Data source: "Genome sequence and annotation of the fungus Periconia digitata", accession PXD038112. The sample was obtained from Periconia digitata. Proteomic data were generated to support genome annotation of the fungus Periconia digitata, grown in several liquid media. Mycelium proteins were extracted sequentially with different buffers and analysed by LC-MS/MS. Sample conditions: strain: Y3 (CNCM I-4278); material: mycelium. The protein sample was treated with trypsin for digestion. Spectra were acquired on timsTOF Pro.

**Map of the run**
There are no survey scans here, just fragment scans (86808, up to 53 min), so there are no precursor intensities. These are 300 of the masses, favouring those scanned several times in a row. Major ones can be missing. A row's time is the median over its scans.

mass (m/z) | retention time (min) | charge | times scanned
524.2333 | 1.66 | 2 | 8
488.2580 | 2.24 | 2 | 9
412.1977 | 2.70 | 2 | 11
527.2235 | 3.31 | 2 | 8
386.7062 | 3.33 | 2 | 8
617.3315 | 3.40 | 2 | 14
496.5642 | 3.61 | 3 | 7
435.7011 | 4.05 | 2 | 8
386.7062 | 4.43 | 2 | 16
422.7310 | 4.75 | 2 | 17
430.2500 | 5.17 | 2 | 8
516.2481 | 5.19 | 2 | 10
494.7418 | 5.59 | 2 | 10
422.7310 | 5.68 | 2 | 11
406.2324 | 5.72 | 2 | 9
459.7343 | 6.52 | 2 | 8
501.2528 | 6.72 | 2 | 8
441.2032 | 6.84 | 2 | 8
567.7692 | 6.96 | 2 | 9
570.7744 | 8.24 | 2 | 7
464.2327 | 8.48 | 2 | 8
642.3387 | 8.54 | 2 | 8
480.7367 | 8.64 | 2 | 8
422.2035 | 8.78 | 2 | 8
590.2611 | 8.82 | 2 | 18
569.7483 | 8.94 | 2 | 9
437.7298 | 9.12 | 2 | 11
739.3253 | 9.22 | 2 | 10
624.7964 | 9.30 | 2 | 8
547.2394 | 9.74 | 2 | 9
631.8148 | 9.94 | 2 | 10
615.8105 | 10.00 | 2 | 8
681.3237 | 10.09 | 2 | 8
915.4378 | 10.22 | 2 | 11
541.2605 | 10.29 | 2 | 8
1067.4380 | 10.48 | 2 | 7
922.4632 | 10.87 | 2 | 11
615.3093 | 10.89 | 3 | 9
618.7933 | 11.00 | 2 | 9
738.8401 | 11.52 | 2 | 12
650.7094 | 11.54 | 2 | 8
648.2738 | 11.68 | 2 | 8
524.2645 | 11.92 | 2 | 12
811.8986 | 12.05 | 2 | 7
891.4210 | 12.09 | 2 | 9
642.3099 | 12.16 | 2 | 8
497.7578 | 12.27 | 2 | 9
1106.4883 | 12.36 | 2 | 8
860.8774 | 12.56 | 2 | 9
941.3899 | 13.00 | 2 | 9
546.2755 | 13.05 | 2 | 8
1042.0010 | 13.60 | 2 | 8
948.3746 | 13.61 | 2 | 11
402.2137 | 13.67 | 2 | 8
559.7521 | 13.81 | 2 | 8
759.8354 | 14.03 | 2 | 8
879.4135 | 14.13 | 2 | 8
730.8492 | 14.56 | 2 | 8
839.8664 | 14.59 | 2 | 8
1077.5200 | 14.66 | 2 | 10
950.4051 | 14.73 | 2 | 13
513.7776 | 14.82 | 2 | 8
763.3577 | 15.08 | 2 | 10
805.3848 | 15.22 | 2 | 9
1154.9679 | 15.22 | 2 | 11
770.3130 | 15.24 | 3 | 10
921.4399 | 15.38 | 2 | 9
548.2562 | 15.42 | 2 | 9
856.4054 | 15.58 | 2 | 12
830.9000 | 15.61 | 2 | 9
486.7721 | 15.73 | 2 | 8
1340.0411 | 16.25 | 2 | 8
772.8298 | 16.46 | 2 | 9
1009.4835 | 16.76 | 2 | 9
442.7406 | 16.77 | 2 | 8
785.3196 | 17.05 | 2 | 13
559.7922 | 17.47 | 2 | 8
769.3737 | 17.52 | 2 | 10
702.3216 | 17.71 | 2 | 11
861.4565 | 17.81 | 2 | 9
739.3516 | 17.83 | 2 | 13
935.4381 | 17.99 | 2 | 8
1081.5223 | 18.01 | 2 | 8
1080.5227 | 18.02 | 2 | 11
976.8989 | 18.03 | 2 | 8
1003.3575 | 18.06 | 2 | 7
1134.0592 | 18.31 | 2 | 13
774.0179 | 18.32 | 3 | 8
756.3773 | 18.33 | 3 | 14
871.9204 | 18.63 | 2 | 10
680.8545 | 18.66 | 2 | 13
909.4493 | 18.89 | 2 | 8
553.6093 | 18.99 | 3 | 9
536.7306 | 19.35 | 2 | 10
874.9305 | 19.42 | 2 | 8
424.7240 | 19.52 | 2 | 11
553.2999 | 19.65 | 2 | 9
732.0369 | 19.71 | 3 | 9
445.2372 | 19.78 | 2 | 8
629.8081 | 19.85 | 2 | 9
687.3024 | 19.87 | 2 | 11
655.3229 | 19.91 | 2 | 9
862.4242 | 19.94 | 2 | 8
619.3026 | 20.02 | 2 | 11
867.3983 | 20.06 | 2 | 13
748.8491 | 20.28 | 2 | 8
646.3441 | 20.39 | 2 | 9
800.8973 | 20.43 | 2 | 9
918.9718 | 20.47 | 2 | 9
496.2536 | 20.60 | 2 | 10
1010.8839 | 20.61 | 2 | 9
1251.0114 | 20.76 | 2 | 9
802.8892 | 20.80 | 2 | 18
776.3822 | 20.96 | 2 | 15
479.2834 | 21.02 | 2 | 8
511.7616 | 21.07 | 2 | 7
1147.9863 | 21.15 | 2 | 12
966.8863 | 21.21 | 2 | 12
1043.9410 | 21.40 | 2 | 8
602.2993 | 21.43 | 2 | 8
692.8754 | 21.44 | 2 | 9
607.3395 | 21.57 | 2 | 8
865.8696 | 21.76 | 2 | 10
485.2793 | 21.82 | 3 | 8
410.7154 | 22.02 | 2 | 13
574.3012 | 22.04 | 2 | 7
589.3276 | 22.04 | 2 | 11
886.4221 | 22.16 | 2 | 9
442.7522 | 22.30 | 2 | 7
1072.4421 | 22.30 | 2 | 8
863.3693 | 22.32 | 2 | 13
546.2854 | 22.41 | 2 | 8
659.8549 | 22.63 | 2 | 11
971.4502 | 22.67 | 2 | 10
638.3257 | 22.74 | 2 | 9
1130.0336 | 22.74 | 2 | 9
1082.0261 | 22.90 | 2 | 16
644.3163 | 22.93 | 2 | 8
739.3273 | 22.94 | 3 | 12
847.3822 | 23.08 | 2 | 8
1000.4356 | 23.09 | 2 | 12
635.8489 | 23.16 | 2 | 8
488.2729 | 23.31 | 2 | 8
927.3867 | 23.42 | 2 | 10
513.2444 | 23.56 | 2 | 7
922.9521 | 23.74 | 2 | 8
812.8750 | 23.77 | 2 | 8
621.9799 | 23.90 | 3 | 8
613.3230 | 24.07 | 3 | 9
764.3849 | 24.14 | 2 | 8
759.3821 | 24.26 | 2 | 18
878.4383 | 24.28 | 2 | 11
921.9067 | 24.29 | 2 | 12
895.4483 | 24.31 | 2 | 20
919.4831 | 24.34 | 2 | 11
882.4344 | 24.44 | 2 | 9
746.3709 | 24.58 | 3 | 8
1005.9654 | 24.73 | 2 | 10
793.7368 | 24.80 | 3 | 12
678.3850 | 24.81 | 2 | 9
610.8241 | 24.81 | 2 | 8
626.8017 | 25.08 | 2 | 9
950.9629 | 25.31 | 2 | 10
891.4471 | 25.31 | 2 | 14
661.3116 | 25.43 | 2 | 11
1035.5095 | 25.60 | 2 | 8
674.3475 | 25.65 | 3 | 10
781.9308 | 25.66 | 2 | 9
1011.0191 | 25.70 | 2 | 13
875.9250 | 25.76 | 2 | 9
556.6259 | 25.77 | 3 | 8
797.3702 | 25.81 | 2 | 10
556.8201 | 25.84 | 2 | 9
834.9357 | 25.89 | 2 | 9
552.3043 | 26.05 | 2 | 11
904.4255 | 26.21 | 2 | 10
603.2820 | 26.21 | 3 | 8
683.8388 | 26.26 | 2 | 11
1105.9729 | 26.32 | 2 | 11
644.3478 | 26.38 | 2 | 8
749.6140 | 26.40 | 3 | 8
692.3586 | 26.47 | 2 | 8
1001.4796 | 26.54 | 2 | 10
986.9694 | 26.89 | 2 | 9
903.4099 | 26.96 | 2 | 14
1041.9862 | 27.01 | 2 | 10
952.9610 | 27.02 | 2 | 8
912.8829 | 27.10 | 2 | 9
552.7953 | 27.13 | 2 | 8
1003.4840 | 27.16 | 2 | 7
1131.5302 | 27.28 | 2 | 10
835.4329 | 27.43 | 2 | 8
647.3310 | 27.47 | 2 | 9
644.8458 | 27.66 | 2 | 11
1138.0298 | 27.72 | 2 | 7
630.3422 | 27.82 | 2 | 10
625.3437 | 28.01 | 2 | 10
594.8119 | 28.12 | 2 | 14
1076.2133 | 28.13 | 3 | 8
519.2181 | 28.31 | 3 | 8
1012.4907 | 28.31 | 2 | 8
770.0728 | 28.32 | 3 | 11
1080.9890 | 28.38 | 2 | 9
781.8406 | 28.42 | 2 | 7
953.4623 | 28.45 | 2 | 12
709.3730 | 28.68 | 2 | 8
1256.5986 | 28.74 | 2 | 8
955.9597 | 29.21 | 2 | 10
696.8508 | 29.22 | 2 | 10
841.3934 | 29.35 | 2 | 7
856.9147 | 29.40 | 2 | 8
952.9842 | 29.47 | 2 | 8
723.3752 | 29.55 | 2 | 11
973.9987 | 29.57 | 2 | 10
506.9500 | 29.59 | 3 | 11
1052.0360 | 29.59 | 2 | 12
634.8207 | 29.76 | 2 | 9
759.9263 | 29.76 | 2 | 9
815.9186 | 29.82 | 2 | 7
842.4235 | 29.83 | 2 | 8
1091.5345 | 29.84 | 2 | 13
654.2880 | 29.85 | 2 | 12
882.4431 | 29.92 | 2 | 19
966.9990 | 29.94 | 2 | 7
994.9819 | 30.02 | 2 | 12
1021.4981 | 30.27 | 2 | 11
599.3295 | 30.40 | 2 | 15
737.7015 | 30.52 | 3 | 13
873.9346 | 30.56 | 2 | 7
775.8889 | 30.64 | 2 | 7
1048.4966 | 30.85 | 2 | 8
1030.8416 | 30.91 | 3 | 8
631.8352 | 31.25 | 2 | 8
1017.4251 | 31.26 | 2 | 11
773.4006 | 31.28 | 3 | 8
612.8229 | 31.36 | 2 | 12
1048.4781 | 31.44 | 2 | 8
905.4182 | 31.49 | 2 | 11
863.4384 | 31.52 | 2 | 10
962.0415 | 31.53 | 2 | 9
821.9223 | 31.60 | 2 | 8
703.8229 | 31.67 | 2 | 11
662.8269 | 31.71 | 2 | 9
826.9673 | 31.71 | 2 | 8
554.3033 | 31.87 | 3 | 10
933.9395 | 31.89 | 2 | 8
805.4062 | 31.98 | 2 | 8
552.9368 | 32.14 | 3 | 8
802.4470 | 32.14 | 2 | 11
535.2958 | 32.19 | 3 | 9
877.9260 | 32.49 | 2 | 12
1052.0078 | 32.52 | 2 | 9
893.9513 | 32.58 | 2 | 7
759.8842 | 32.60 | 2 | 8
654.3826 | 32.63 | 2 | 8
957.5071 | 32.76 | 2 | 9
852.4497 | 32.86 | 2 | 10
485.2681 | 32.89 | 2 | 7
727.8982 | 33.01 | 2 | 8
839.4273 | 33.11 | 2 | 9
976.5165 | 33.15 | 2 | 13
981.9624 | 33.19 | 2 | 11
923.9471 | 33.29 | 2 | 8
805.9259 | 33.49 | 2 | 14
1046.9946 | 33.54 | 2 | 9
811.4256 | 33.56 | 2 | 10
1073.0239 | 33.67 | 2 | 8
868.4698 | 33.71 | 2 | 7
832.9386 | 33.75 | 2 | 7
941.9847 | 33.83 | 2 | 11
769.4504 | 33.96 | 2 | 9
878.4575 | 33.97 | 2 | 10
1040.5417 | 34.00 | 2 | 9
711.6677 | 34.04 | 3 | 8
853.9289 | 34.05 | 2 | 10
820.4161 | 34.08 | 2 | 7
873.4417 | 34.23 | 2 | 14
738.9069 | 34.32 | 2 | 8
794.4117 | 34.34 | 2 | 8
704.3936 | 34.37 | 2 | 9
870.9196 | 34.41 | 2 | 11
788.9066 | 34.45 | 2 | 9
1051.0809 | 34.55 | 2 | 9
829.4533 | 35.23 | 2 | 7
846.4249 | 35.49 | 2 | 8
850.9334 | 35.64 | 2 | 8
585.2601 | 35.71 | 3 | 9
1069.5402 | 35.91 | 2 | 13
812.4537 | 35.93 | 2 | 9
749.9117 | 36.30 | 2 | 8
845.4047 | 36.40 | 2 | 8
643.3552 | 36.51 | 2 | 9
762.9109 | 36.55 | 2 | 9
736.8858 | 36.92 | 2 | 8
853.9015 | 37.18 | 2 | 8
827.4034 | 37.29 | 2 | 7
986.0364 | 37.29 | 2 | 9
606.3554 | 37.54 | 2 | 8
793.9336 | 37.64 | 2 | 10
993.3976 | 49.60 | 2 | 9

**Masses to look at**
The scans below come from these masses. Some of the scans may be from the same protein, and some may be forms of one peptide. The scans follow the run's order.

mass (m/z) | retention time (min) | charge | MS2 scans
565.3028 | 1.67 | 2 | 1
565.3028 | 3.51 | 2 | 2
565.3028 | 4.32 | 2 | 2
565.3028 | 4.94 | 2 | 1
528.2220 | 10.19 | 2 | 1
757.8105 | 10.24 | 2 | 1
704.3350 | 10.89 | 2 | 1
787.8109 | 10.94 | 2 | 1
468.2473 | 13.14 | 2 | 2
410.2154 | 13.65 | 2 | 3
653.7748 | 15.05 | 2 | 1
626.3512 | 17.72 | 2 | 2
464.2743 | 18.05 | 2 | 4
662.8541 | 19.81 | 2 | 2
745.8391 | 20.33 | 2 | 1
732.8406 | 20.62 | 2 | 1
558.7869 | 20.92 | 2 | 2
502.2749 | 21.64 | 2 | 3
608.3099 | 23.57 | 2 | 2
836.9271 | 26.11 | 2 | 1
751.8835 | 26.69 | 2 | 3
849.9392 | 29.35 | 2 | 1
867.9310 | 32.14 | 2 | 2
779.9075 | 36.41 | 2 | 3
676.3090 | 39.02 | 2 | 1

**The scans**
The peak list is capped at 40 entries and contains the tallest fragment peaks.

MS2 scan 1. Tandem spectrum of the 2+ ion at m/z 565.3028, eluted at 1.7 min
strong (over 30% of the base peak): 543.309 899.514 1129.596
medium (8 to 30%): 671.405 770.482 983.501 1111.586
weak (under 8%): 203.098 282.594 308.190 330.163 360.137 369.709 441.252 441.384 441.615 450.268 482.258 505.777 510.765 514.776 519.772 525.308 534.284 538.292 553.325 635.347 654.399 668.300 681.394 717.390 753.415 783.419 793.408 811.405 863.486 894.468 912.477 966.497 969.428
Putative IDs:
1) TEEVKPVEAK - 90%
From: PH domain-containing protein (PDIGIT_LOCUS1095, A0A9W4U303)
Fragment assignments: 543.309 (y5), 671.405 (y6 +K), 770.482 (y7 +V), 899.514 (y8 +E), 450.268 (y8++), 514.776 (y9++ +E), 360.137 (b3 +TEE), 783.419 (b7), 912.477 (b8 +E), 983.501 (b9 +A), 330.163 (y3-NH3), 525.308 (y5-H2O), 441.252 (y8-H2O++), 505.777 (y9-H2O++), 894.468 (b8-H2O), 203.098 (a2), 1129.596 (p)

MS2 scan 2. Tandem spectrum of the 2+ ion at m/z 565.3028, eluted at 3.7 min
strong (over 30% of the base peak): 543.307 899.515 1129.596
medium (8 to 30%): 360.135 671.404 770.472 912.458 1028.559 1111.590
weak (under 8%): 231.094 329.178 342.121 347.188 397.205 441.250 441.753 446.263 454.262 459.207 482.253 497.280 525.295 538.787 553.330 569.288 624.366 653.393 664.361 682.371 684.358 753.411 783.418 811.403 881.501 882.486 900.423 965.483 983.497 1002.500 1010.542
The same precursor as scan 1, but 2 min later. Shared peaks include scan 1's b3, b7, b8, b9, y5, y6, y7 and y8.
Putative IDs:
1) TEEVKPVEAK - 90%
From: PH domain-containing protein (PDIGIT_LOCUS1095, A0A9W4U303)
Fragment assignments: 347.188 (y3 +EAK), 446.263 (y4 +V), 543.307 (y5 +P), 671.404 (y6 +K), 770.472 (y7 +V), 899.515 (y8 +E), 1028.559 (y9 +E), 231.094 (b2 +TE), 360.135 (b3 +E), 459.207 (b4 +V), 684.358 (b6 +KP), 783.418 (b7 +V), 912.458 (b8 +E), 983.497 (b9 +A), 329.178 (y3-H2O), 525.295 (y5-H2O), 653.393 (y6-H2O), 881.501 (y8-H2O), 882.486 (y8-NH3), 441.250 (y8-H2O++), 441.753 (y8-NH3++), 1010.542 (y9-H2O), 342.121 (b3-H2O), 569.288 (b5-H2O), 965.483 (b9-H2O), 1129.596 (p), 397.205 (PVEA internal), 454.262 (EVKP internal)

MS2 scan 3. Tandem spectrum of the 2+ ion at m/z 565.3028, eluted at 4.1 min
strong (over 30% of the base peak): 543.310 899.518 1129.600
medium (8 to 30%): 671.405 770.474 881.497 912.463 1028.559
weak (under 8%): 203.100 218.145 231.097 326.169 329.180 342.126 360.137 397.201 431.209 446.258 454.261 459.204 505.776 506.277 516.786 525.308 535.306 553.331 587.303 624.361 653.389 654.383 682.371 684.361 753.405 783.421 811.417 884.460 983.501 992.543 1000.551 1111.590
Same precursor as scan 1, but 2 min later. Recurring here: that scan's b3, b7, b8, b9, y5, y6, y7 and y8.
Putative IDs:
1) TEEVKPVEAK - 90%
From: PH domain-containing protein (PDIGIT_LOCUS1095, A0A9W4U303)
Fragment assignments: 446.258 (y4), 543.310 (y5 +P), 671.405 (y6 +K), 770.474 (y7 +V), 899.518 (y8 +E), 1028.559 (y9 +E), 231.097 (b2 +TE), 360.137 (b3 +E), 459.204 (b4 +V), 587.303 (b5 +K), 684.361 (b6 +P), 783.421 (b7 +V), 912.463 (b8 +E), 983.501 (b9 +A), 329.180 (y3-H2O), 525.308 (y5-H2O), 653.389 (y6-H2O), 654.383 (y6-NH3), 881.497 (y8-H2O), 505.776 (y9-H2O++), 506.277 (y9-NH3++), 342.126 (b3-H2O), 203.100 (a2), 431.209 (a4), 1129.600 (p), 326.169 (PVE internal), 454.261 (EVKP internal)

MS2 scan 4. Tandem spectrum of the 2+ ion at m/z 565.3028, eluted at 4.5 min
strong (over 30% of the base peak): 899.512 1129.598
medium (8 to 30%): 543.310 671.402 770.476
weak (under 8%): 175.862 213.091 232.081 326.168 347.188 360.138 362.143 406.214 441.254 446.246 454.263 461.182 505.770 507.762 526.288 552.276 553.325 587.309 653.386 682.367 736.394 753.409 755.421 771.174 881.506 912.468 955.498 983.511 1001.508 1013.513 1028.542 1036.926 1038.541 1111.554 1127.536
Same precursor as scan 1, but 3 min later. Shared peaks include that scan's b3, b8, b9, y5, y6, y7 and y8.
Putative IDs:
1) TEEVKPVEAK - 90%
From: PH domain-containing protein (PDIGIT_LOCUS1095, A0A9W4U303)
Fragment assignments: 347.188 (y3 +EAK), 543.310 (y5 +PV), 671.402 (y6 +K), 770.476 (y7 +V), 899.512 (y8 +E), 1028.542 (y9 +E), 360.138 (b3 +TEE), 587.309 (b5 +VK), 912.468 (b8 +PVE), 983.511 (b9 +A), 526.288 (y5-NH3), 653.386 (y6-H2O), 881.506 (y8-H2O), 441.254 (y8-H2O++), 505.770 (y9-H2O++), 213.091 (b2-H2O), 955.498 (a9), 1129.598 (p), 326.168 (PVE internal), 454.263 (EVKP internal)

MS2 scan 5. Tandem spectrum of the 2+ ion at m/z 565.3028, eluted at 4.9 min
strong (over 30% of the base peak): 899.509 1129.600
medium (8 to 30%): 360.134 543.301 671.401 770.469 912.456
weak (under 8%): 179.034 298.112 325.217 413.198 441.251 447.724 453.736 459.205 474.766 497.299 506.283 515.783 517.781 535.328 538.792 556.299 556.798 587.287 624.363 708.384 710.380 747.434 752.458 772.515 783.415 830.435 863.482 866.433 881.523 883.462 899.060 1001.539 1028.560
The same precursor as scan 1, but 3 min later. Shared peaks include scan 1's b3, b7, b8, y6, y7 and y8.
Putative IDs:
1) TEEVKPVEAK - 90%
From: PH domain-containing protein (PDIGIT_LOCUS1095, A0A9W4U303)
Fragment assignments: 671.401 (y6), 770.469 (y7 +V), 899.509 (y8 +E), 360.134 (b3 +TEE), 459.205 (b4 +V), 783.415 (b7 +KPV), 912.456 (b8 +E), 752.458 (y7-H2O), 441.251 (y8-H2O++), 447.724 (b8-H2O++), 556.299 (p-H2O++), 1129.600 (p), 325.217 (VKP internal)

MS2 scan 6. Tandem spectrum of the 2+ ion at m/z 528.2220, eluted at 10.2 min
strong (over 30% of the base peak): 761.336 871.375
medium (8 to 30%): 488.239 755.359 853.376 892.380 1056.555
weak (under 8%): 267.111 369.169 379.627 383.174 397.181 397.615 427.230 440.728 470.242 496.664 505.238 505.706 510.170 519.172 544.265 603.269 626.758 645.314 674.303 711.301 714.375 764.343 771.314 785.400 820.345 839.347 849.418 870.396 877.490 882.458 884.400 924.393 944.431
Putative IDs:
1) YMSADPSER - 99%
From: Gem-associated protein 5 TPR domain-containing protein (PDIGIT_LOCUS742, A0A9W4U3J6)
Fragment assignments: 488.239 (y4), 603.269 (y5 +D), 674.303 (y6 +A), 761.336 (y7 +S), 892.380 (y8 +M), 267.111 (a2)

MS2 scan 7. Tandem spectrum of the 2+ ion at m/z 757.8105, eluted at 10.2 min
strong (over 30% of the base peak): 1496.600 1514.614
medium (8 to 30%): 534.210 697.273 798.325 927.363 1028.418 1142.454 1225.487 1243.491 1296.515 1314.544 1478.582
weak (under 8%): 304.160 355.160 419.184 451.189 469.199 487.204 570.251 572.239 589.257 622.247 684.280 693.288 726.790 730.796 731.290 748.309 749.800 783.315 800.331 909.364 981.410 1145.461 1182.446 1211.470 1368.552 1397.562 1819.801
Putative IDs:
1) EAATNTETYDDER - 99%
From: Gem-associated protein 5 TPR domain-containing protein (PDIGIT_LOCUS742, A0A9W4U3J6)
Fragment assignments: 304.160 (y2 +ER), 419.184 (y3 +D), 534.210 (y4 +D), 697.273 (y5 +Y), 798.325 (y6 +T), 927.363 (y7 +E), 1028.418 (y8 +T), 1142.454 (y9 +N), 1243.491 (y10 +T), 622.247 (y10++), 1314.544 (y11 +A), 693.288 (y12++ +A), 487.204 (b5), 981.410 (b9), 1211.470 (b11 +DD), 909.364 (y7-H2O), 1225.487 (y10-H2O), 1296.515 (y11-H2O), 1368.552 (y12-NH3), 684.280 (y12-H2O++), 355.160 (b4-H2O), 469.199 (b5-H2O), 570.251 (b6-H2O), 800.331 (b8-H2O), 1514.614 (p)

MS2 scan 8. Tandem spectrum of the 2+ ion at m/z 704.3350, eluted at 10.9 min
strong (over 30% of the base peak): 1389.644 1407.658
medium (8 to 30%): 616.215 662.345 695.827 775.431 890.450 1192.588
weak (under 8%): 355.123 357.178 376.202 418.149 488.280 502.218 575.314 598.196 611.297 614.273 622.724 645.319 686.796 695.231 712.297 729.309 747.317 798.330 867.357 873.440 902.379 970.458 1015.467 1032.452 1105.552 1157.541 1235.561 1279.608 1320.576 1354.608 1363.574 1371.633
Putative IDs:
1) QSSSQDLSSINNK - 99%
From: Gem-associated protein 5 TPR domain-containing protein (PDIGIT_LOCUS742, A0A9W4U3J6)
Fragment assignments: 488.280 (y4), 575.314 (y5 +S), 662.345 (y6 +S), 775.431 (y7 +L), 890.450 (y8 +D), 1105.552 (y10 +SQ), 1192.588 (y11 +S), 1279.608 (y12 +S), 645.319 (y6-NH3), 873.440 (y8-NH3), 616.215 (b6-NH3), 729.309 (b7-NH3), 902.379 (b9-H2O), 1015.467 (b10-H2O), 695.827 (p-NH3++), 357.178 (QDL internal)

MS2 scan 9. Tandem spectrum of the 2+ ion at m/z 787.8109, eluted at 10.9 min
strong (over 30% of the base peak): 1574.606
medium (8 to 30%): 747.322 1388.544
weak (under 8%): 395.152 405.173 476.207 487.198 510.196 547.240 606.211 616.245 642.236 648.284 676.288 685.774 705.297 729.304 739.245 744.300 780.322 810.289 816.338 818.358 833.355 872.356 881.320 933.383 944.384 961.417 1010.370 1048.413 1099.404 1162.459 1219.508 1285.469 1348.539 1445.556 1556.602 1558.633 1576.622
Putative IDs:
1) EGPENDDAAEAADDR - 99%
From: tRNA-dihydrouridine(47) synthase [NAD(P)(+)] (PDIGIT_LOCUS12860, A0A9W4XYH1)
Fragment assignments: 405.173 (y3 +DDR), 476.207 (y4 +A), 547.240 (y5 +A), 676.288 (y6 +E), 747.322 (y7 +A), 818.358 (y8 +A), 933.383 (y9 +D), 1048.413 (y10 +D), 1162.459 (y11 +N), 1388.544 (y13 +PE), 1445.556 (y14 +G), 642.236 (b6), 1099.404 (b11), 1285.469 (b13 +AD), 729.304 (y7-H2O), 685.774 (y13-H2O++), 395.152 (b4-H2O), 739.245 (b7-H2O), 810.289 (b8-H2O), 881.320 (b9-H2O), 1010.370 (b10-H2O), 1574.606 (p)

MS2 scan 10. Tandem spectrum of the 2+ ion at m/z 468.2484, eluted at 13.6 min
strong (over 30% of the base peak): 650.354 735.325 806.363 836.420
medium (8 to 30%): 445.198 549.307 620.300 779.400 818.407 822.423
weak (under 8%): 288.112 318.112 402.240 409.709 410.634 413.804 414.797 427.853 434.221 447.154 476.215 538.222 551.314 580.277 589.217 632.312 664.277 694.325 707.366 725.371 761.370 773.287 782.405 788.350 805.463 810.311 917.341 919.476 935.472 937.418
Putative IDs:
1) VGETFVQR - 99%
From: Gem-associated protein 5 TPR domain-containing protein (PDIGIT_LOCUS742, A0A9W4U3J6)
Fragment assignments: 402.240 (y3 +VQR), 549.307 (y4 +F), 650.354 (y5 +T), 779.400 (y6 +E), 836.420 (y7 +G), 761.370 (b7), 818.407 (y7-H2O), 409.709 (y7-H2O++)

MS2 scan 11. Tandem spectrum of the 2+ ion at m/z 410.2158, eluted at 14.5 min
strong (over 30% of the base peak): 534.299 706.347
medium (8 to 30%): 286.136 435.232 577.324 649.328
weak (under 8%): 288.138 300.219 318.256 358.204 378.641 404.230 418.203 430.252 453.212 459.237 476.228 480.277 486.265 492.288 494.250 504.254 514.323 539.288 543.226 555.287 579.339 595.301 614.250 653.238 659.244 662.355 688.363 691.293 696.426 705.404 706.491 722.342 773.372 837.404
Putative IDs:
1) LGDVPYR - 99%
From: Gem-associated protein 5 TPR domain-containing protein (PDIGIT_LOCUS742, A0A9W4U3J6)
Fragment assignments: 435.232 (y3 +PYR), 534.299 (y4 +V), 649.328 (y5 +D), 706.347 (y6 +G), 286.136 (b3 +LGD), 418.203 (y3-NH3)

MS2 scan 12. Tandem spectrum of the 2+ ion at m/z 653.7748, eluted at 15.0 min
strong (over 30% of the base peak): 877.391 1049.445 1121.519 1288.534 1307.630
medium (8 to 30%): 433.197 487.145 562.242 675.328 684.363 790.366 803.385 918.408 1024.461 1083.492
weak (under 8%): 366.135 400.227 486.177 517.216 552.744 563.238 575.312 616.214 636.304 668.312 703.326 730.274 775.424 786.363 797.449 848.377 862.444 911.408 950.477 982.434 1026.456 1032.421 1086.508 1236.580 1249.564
Putative IDs:
1) QEMDQLEEER - 99%
From: Gem-associated protein 5 TPR domain-containing protein (PDIGIT_LOCUS742, A0A9W4U3J6)
Fragment assignments: 433.197 (y3 +EER), 562.242 (y4 +E), 675.328 (y5 +L), 803.385 (y6 +Q), 918.408 (y7 +D), 1049.445 (y8 +M), 786.363 (y6-NH3), 1032.421 (y8-NH3), 487.145 (b4-NH3)

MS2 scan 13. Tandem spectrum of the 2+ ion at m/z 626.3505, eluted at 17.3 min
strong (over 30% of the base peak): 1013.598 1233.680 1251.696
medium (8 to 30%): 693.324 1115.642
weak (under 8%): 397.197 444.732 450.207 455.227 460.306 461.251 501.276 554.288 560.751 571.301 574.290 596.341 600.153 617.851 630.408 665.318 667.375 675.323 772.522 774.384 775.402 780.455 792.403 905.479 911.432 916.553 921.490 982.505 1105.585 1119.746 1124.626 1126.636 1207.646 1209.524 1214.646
Putative IDs:
1) HTPGSAAAVLLSK - 99%
From: Gem-associated protein 5 TPR domain-containing protein (PDIGIT_LOCUS742, A0A9W4U3J6)
Fragment assignments: 460.306 (y4), 630.408 (y6 +AV), 916.553 (y10), 1013.598 (y11 +P), 693.324 (b8), 792.403 (b9 +V), 905.479 (b10 +L), 1105.585 (b12 +LS), 675.323 (b8-H2O), 774.384 (b9-H2O), 617.851 (p-NH3++), 1251.696 (p)

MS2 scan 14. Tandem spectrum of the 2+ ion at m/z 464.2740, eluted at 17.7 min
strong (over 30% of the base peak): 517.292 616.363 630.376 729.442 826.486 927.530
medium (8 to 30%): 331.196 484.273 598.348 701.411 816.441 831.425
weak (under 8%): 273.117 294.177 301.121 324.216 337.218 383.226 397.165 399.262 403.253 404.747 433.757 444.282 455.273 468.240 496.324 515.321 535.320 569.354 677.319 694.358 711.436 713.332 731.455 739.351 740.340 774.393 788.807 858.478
Putative IDs:
1) TPLTALPSK - 99%
From: Gem-associated protein 5 TPR domain-containing protein (PDIGIT_LOCUS742, A0A9W4U3J6)
Fragment assignments: 331.196 (y3 +PSK), 444.282 (y4 +L), 515.321 (y5 +A), 616.363 (y6 +T), 729.442 (y7 +L), 826.486 (y8 +P), 484.273 (b5), 598.348 (y6-H2O), 711.436 (y7-H2O), 404.747 (y8-H2O++), 294.177 (b3-H2O), 455.273 (p-H2O++), 383.226 (PLTA internal)

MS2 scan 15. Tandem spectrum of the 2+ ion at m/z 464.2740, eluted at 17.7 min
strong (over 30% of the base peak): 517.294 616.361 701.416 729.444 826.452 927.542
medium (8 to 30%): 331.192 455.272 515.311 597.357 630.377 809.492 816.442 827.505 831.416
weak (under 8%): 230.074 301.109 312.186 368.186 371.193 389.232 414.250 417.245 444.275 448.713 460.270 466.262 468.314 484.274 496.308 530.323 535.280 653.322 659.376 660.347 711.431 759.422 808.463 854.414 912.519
The same precursor as scan 14 and at about the same time. The peaks in common include that scan's b5, y3, y4, y5, y6 and y7.
Putative IDs:
1) TPLTALPSK - 99%
From: Gem-associated protein 5 TPR domain-containing protein (PDIGIT_LOCUS742, A0A9W4U3J6)
Fragment assignments: 331.192 (y3 +PSK), 444.275 (y4 +L), 515.311 (y5 +A), 616.361 (y6 +T), 729.444 (y7 +L), 312.186 (b3 +TPL), 484.274 (b5 +TA), 597.357 (b6 +L), 711.431 (y7-H2O), 466.262 (b5-H2O), 455.272 (p-H2O++), 927.542 (p), 496.308 (PLTAL internal)

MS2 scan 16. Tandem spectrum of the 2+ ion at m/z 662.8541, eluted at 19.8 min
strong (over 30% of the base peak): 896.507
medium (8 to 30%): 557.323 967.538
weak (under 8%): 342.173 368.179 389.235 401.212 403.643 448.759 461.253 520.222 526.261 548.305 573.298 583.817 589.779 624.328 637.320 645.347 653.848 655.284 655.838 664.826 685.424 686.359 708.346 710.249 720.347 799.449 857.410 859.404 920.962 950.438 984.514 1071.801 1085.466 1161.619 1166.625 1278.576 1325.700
Putative IDs:
1) SAAQAPIEPAEIK - 99%
From: tRNA-dihydrouridine(47) synthase [NAD(P)(+)] (PDIGIT_LOCUS12860, A0A9W4XYH1)
Fragment assignments: 389.235 (y3 +EIK), 557.323 (y5 +PA), 686.359 (y6 +E), 799.449 (y7 +I), 896.507 (y8 +P), 448.759 (y8++), 967.538 (y9 +A), 548.305 (y10++ +Q), 1166.625 (y11 +A), 583.817 (y11++), 526.261 (b6), 653.848 (p-H2O++), 342.173 (AAQA internal)

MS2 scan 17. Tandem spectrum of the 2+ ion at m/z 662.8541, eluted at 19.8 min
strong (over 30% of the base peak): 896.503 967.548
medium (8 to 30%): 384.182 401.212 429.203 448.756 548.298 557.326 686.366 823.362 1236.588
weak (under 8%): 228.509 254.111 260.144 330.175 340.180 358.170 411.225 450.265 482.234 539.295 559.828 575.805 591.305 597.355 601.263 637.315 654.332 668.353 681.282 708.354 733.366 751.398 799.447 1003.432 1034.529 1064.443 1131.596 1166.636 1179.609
Same precursor as scan 16 and at about the same time. Recurring here: that scan's y5, y6, y7, y8, y8++, y9, y10++ and y11.
Putative IDs:
1) SAAQAPIEPAEIK - 99%
From: tRNA-dihydrouridine(47) synthase [NAD(P)(+)] (PDIGIT_LOCUS12860, A0A9W4XYH1)
Fragment assignments: 557.326 (y5), 686.366 (y6 +E), 799.447 (y7 +I), 896.503 (y8 +P), 448.756 (y8++), 967.548 (y9 +A), 548.298 (y10++ +Q), 1166.636 (y11 +A), 358.170 (b4), 429.203 (b5 +A), 668.353 (y6-H2O), 539.295 (y10-H2O++), 330.175 (a4), 401.212 (a5), 637.315 (PIEPAE internal)

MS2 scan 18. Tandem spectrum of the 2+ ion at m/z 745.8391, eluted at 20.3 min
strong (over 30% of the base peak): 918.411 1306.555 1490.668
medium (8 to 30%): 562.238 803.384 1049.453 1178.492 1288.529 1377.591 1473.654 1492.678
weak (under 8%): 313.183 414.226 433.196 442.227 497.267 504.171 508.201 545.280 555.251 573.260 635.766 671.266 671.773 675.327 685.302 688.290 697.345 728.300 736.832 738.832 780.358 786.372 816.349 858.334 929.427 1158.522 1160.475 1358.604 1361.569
Compared with scan 12, this peptide measures about 184.13 Da heavier. Shared peaks include that scan's y3, y4, y5, y6, y7 and y8.
Putative IDs:
1) IAQEMDQLEEER - 99%
From: Gem-associated protein 5 TPR domain-containing protein (PDIGIT_LOCUS742, A0A9W4U3J6)
Fragment assignments: 433.196 (y3 +EER), 562.238 (y4 +E), 675.327 (y5 +L), 803.384 (y6 +Q), 918.411 (y7 +D), 1049.453 (y8 +M), 1178.492 (y9 +E), 1306.555 (y10 +Q), 1377.591 (y11 +A), 313.183 (b3 +IAQ), 442.227 (b4 +E), 573.260 (b5 +M), 688.290 (b6 +D), 816.349 (b7 +Q), 929.427 (b8 +L), 786.372 (y6-NH3), 1160.475 (y9-H2O), 1288.529 (y10-H2O), 555.251 (b5-H2O), 671.266 (b6-NH3), 736.832 (p-H2O++), 1490.668 (p), 504.171 (QEMD internal)

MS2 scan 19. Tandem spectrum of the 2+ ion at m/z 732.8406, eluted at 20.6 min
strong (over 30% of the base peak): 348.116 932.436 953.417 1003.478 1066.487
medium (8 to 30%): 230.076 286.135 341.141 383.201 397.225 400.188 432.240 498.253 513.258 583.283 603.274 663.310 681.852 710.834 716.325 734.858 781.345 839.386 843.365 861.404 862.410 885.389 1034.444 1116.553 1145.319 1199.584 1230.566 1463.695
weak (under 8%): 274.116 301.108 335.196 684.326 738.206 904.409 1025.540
Putative IDs:
1) SEMLAAQASDGDLR as its M+1 isotope - 75%
From: Gem-associated protein 5 TPR domain-containing protein (PDIGIT_LOCUS742, A0A9W4U3J6), if the peptide is right
Fragment assignments: 861.404 (y8), 932.436 (y9 +A), 1003.478 (y10 +A), 1116.553 (y11 +L), 348.116 (b3 +SEM), 603.274 (b6 +LAA), 716.325 (y7-NH3), 1230.566 (y12-NH3), 286.135 (GDL internal), 862.410 (y8 isotope)

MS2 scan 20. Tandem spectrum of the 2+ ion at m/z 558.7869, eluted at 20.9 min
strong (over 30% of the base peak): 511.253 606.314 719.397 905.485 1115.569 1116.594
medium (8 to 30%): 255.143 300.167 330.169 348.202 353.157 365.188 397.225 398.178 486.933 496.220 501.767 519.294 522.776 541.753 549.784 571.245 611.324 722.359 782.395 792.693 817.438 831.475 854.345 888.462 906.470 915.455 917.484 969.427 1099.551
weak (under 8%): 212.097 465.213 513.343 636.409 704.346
Putative IDs:
1) NPWLSATTAR - 95%
From: Gem-associated protein 5 TPR domain-containing protein (PDIGIT_LOCUS742, A0A9W4U3J6)
Fragment assignments: 606.314 (y6), 719.397 (y7 +L), 501.767 (y9++ +PW), 398.178 (b3 +NPW), 549.784 (p-H2O++)

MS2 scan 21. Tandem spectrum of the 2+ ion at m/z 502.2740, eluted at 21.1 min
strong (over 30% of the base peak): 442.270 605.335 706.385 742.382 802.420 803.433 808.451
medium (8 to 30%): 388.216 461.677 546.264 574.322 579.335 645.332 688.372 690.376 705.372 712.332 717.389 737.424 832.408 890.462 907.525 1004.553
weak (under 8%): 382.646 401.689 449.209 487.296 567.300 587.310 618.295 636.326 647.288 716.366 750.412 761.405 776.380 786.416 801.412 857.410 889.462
Putative IDs:
1) ISPTYPLGR - 95%
From: Gem-associated protein 5 TPR domain-containing protein (PDIGIT_LOCUS742, A0A9W4U3J6)
Fragment assignments: 442.270 (y4), 605.335 (y5 +Y), 706.385 (y6 +T), 803.433 (y7 +P), 890.462 (y8 +S), 688.372 (y6-H2O), 786.416 (y7-NH3)

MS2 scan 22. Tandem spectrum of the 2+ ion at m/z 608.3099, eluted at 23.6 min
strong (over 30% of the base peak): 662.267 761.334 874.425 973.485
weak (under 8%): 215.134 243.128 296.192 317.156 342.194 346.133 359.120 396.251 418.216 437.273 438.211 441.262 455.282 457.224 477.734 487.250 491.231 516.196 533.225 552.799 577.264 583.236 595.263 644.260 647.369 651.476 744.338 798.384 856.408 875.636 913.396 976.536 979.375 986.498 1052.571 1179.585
Putative IDs:
1) ELVLVEDNER - 99%
From: tRNA-dihydrouridine(47) synthase [NAD(P)(+)] (PDIGIT_LOCUS12860, A0A9W4XYH1)
Fragment assignments: 533.225 (y4), 662.267 (y5 +E), 761.334 (y6 +V), 874.425 (y7 +L), 973.485 (y8 +V), 487.250 (y8++), 455.282 (b4), 516.196 (y4-NH3), 644.260 (y5-H2O), 856.408 (y7-H2O), 437.273 (b4-H2O), 215.134 (a2), 457.224 (LVED internal)

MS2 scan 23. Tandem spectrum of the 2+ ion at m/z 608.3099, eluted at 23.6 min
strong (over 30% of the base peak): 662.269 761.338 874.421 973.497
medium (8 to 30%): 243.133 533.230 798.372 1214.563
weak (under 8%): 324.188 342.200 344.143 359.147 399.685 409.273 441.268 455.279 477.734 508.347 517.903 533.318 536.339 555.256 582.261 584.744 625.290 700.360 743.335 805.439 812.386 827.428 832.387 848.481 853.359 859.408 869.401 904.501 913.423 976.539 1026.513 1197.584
Same precursor as scan 22 and at about the same time. Shared peaks include that scan's b4, y4, y5, y6, y7 and y8.
Putative IDs:
1) ELVLVEDNER - 99%
From: tRNA-dihydrouridine(47) synthase [NAD(P)(+)] (PDIGIT_LOCUS12860, A0A9W4XYH1)
Fragment assignments: 533.230 (y4), 662.269 (y5 +E), 761.338 (y6 +V), 874.421 (y7 +L), 973.497 (y8 +V), 243.133 (b2 +EL), 342.200 (b3 +V), 455.279 (b4 +L), 743.335 (y6-H2O), 324.188 (b3-H2O), 536.339 (b5-H2O), 344.143 (VED internal), 441.268 (VLVE internal)

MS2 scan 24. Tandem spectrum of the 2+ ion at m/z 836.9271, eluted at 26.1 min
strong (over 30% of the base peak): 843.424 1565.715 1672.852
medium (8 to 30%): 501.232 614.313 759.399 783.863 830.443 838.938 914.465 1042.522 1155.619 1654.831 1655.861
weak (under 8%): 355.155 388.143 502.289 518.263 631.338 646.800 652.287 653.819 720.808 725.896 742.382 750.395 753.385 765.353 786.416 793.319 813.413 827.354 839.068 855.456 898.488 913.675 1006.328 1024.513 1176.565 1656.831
Putative IDs:
1) QEFLLQAPGNTQQAK - 90%
From: tRNA-dihydrouridine(47) synthase [NAD(P)(+)] (PDIGIT_LOCUS12860, A0A9W4XYH1)
Fragment assignments: 843.424 (y8), 914.465 (y9 +A), 1042.522 (y10 +Q), 1155.619 (y11 +L), 518.263 (b4), 631.338 (b5 +L), 759.399 (b6 +Q), 830.443 (b7 +A), 1024.513 (y10-H2O), 388.143 (b3-NH3), 501.232 (b4-NH3), 614.313 (b5-NH3), 742.382 (b6-NH3), 813.413 (b7-NH3), 1672.852 (p)

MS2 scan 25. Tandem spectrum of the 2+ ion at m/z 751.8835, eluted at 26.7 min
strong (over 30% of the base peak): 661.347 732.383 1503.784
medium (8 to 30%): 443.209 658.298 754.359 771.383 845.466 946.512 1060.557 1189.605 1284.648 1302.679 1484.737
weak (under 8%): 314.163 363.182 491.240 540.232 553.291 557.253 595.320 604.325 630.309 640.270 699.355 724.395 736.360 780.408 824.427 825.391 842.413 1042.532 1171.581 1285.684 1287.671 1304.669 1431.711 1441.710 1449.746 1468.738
Putative IDs: unassigned

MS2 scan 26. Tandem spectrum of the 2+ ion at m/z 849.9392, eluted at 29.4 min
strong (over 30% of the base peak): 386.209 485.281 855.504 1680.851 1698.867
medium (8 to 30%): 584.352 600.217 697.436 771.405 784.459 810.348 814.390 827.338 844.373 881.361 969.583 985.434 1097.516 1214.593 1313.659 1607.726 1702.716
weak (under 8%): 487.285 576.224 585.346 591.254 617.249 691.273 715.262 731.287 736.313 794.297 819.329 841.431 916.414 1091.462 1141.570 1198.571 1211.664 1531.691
Putative IDs:
1) SATNNENLASLVVPNR - 99%
From: Gem-associated protein 5 TPR domain-containing protein (PDIGIT_LOCUS742, A0A9W4U3J6)
Fragment assignments: 386.209 (y3 +PNR), 485.281 (y4 +V), 584.352 (y5 +V), 697.436 (y6 +L), 784.459 (y7 +S), 855.504 (y8 +A), 1211.664 (y11 +ENL), 617.249 (b6), 731.287 (b7 +N), 844.373 (b8 +L), 1214.593 (b12), 1313.659 (b13 +V), 600.217 (b6-NH3), 827.338 (b8-NH3), 985.434 (b10-NH3), 1097.516 (b11-H2O), 841.431 (p-NH3++), 1698.867 (p)

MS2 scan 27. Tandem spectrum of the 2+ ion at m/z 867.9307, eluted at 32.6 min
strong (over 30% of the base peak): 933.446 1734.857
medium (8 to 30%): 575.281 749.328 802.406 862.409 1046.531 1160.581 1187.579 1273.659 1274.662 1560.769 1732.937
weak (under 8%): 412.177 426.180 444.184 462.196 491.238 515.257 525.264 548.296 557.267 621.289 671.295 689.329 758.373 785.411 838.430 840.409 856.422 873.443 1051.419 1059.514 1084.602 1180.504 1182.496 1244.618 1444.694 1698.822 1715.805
Putative IDs:
1) SSVGMINIAIEESAADK - 99%
From: Gem-associated protein 5 TPR domain-containing protein (PDIGIT_LOCUS742, A0A9W4U3J6)
Fragment assignments: 491.238 (y5), 749.328 (y7 +EE), 862.409 (y8 +I), 933.446 (y9 +A), 1046.531 (y10 +I), 1160.581 (y11 +N), 1273.659 (y12 +I), 1560.769 (y15 +VGM), 462.196 (b5), 575.281 (b6 +I), 689.329 (b7 +N), 802.406 (b8 +I), 873.443 (b9 +A), 1244.618 (b12 +IEE), 515.257 (y10-NH3++), 1444.694 (y14-NH3), 444.184 (b5-H2O), 557.267 (b6-H2O), 856.422 (b9-NH3), 1274.662 (y12 isotope)

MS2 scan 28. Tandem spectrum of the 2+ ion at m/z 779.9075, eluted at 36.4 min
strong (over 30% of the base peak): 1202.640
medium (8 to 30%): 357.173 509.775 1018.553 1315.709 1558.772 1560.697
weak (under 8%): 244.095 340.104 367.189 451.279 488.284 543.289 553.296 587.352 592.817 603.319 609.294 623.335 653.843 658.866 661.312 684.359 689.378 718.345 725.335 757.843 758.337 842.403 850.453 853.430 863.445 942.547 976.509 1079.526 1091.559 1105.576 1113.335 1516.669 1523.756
Putative IDs:
1) DQLPSPAAGVFDTLK - 90%
From: Gem-associated protein 5 TPR domain-containing protein (PDIGIT_LOCUS742, A0A9W4U3J6)
Fragment assignments: 623.335 (y5), 850.453 (y8 +AGV), 1018.553 (y10 +PA), 509.775 (y10++), 1105.576 (y11 +S), 553.296 (y11++), 1202.640 (y12 +P), 1315.709 (y13 +L), 244.095 (b2 +DQ), 357.173 (b3 +L), 592.817 (y12-H2O++), 543.289 (PAAGVF internal)

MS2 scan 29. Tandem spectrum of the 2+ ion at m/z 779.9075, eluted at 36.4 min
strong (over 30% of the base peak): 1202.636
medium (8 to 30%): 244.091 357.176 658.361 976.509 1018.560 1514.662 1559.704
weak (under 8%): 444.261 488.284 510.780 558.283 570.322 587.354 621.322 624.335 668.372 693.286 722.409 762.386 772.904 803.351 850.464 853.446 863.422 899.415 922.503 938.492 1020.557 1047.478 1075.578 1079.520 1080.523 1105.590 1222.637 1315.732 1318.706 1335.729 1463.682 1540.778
The same precursor as scan 28 and at about the same time. The peaks in common include scan 28's b2, b3, y8, y10, y11, y12 and y13.
Putative IDs:
1) DQLPSPAAGVFDTLK - 90%
From: Gem-associated protein 5 TPR domain-containing protein (PDIGIT_LOCUS742, A0A9W4U3J6)
Fragment assignments: 722.409 (y6), 850.464 (y8 +AG), 1018.560 (y10 +PA), 1105.590 (y11 +S), 1202.636 (y12 +P), 1315.732 (y13 +L), 658.361 (y13++), 244.091 (b2 +DQ), 357.176 (b3 +L), 762.386 (b8-H2O)

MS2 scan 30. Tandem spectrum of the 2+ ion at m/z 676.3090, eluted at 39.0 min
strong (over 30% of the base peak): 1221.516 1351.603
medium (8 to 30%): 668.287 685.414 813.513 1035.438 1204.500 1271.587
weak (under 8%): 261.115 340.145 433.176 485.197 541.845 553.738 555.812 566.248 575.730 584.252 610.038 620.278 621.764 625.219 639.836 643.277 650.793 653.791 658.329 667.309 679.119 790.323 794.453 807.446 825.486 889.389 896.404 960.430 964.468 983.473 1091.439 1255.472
Putative IDs: none found

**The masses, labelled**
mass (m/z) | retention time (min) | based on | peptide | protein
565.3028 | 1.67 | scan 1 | TEEVKPVEAK | PH domain-containing protein (A0A9W4U303)
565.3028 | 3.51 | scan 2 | TEEVKPVEAK | PH domain-containing protein (A0A9W4U303)
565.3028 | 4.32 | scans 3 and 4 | TEEVKPVEAK | PH domain-containing protein (A0A9W4U303)
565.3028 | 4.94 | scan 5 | TEEVKPVEAK | PH domain-containing protein (A0A9W4U303)
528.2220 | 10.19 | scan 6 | YMSADPSER | Gem-associated protein 5 TPR domain-containing protein (A0A9W4U3J6)
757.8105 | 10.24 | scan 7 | EAATNTETYDDER | Gem-associated protein 5 TPR domain-containing protein (A0A9W4U3J6)
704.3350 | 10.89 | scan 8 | QSSSQDLSSINNK | Gem-associated protein 5 TPR domain-containing protein (A0A9W4U3J6)
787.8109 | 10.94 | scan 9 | EGPENDDAAEAADDR | tRNA-dihydrouridine(47) synthase [NAD(P)(+)] (A0A9W4XYH1)
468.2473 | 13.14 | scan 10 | VGETFVQR | Gem-associated protein 5 TPR domain-containing protein (A0A9W4U3J6)
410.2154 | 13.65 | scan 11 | LGDVPYR | Gem-associated protein 5 TPR domain-containing protein (A0A9W4U3J6)
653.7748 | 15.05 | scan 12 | QEMDQLEEER | Gem-associated protein 5 TPR domain-containing protein (A0A9W4U3J6)
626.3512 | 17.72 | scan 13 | HTPGSAAAVLLSK | Gem-associated protein 5 TPR domain-containing protein (A0A9W4U3J6)
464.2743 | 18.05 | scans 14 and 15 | TPLTALPSK | Gem-associated protein 5 TPR domain-containing protein (A0A9W4U3J6)
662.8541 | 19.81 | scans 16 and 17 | SAAQAPIEPAEIK | tRNA-dihydrouridine(47) synthase [NAD(P)(+)] (A0A9W4XYH1)
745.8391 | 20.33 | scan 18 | IAQEMDQLEEER | Gem-associated protein 5 TPR domain-containing protein (A0A9W4U3J6)
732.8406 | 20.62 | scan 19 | SEMLAAQASDGDLR as its M+1 isotope (uncertain) | Gem-associated protein 5 TPR domain-containing protein (A0A9W4U3J6), if the peptide is right
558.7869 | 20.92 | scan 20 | NPWLSATTAR | Gem-associated protein 5 TPR domain-containing protein (A0A9W4U3J6)
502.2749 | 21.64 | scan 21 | ISPTYPLGR | Gem-associated protein 5 TPR domain-containing protein (A0A9W4U3J6)
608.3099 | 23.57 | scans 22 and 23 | ELVLVEDNER | tRNA-dihydrouridine(47) synthase [NAD(P)(+)] (A0A9W4XYH1)
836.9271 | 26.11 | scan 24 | QEFLLQAPGNTQQAK | tRNA-dihydrouridine(47) synthase [NAD(P)(+)] (A0A9W4XYH1)
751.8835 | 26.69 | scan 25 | unlabelled | -
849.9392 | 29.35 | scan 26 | SATNNENLASLVVPNR | Gem-associated protein 5 TPR domain-containing protein (A0A9W4U3J6)
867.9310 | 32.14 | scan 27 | SSVGMINIAIEESAADK | Gem-associated protein 5 TPR domain-containing protein (A0A9W4U3J6)
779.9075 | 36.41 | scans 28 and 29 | DQLPSPAAGVFDTLK | Gem-associated protein 5 TPR domain-containing protein (A0A9W4U3J6)
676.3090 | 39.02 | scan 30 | unlabelled | -

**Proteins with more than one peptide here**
- Scans 6, 7, 8, 10, 11, 12, 13, 14, 15, 18, 20, 21, 26, 27, 28 and 29: 14 peptides of Gem-associated protein 5 TPR domain-containing protein (PDIGIT_LOCUS742, A0A9W4U3J6). These scans cover residues 369-377, 403-414, 522-528, 567-579, 619-626, 799-808, 842-857, 910-924, 1064-1076, 1369-1377, 1440-1448, 1461-1473 and 1526-1542 of its 1692 residues. Scan 19 may belong here too.
- Scans 9, 16, 17, 22, 23 and 24: 4 peptides of tRNA-dihydrouridine(47) synthase [NAD(P)(+)] (PDIGIT_LOCUS12860, A0A9W4XYH1). These scans cover residues 7-19, 76-105 and 230-239 of its 758 residues.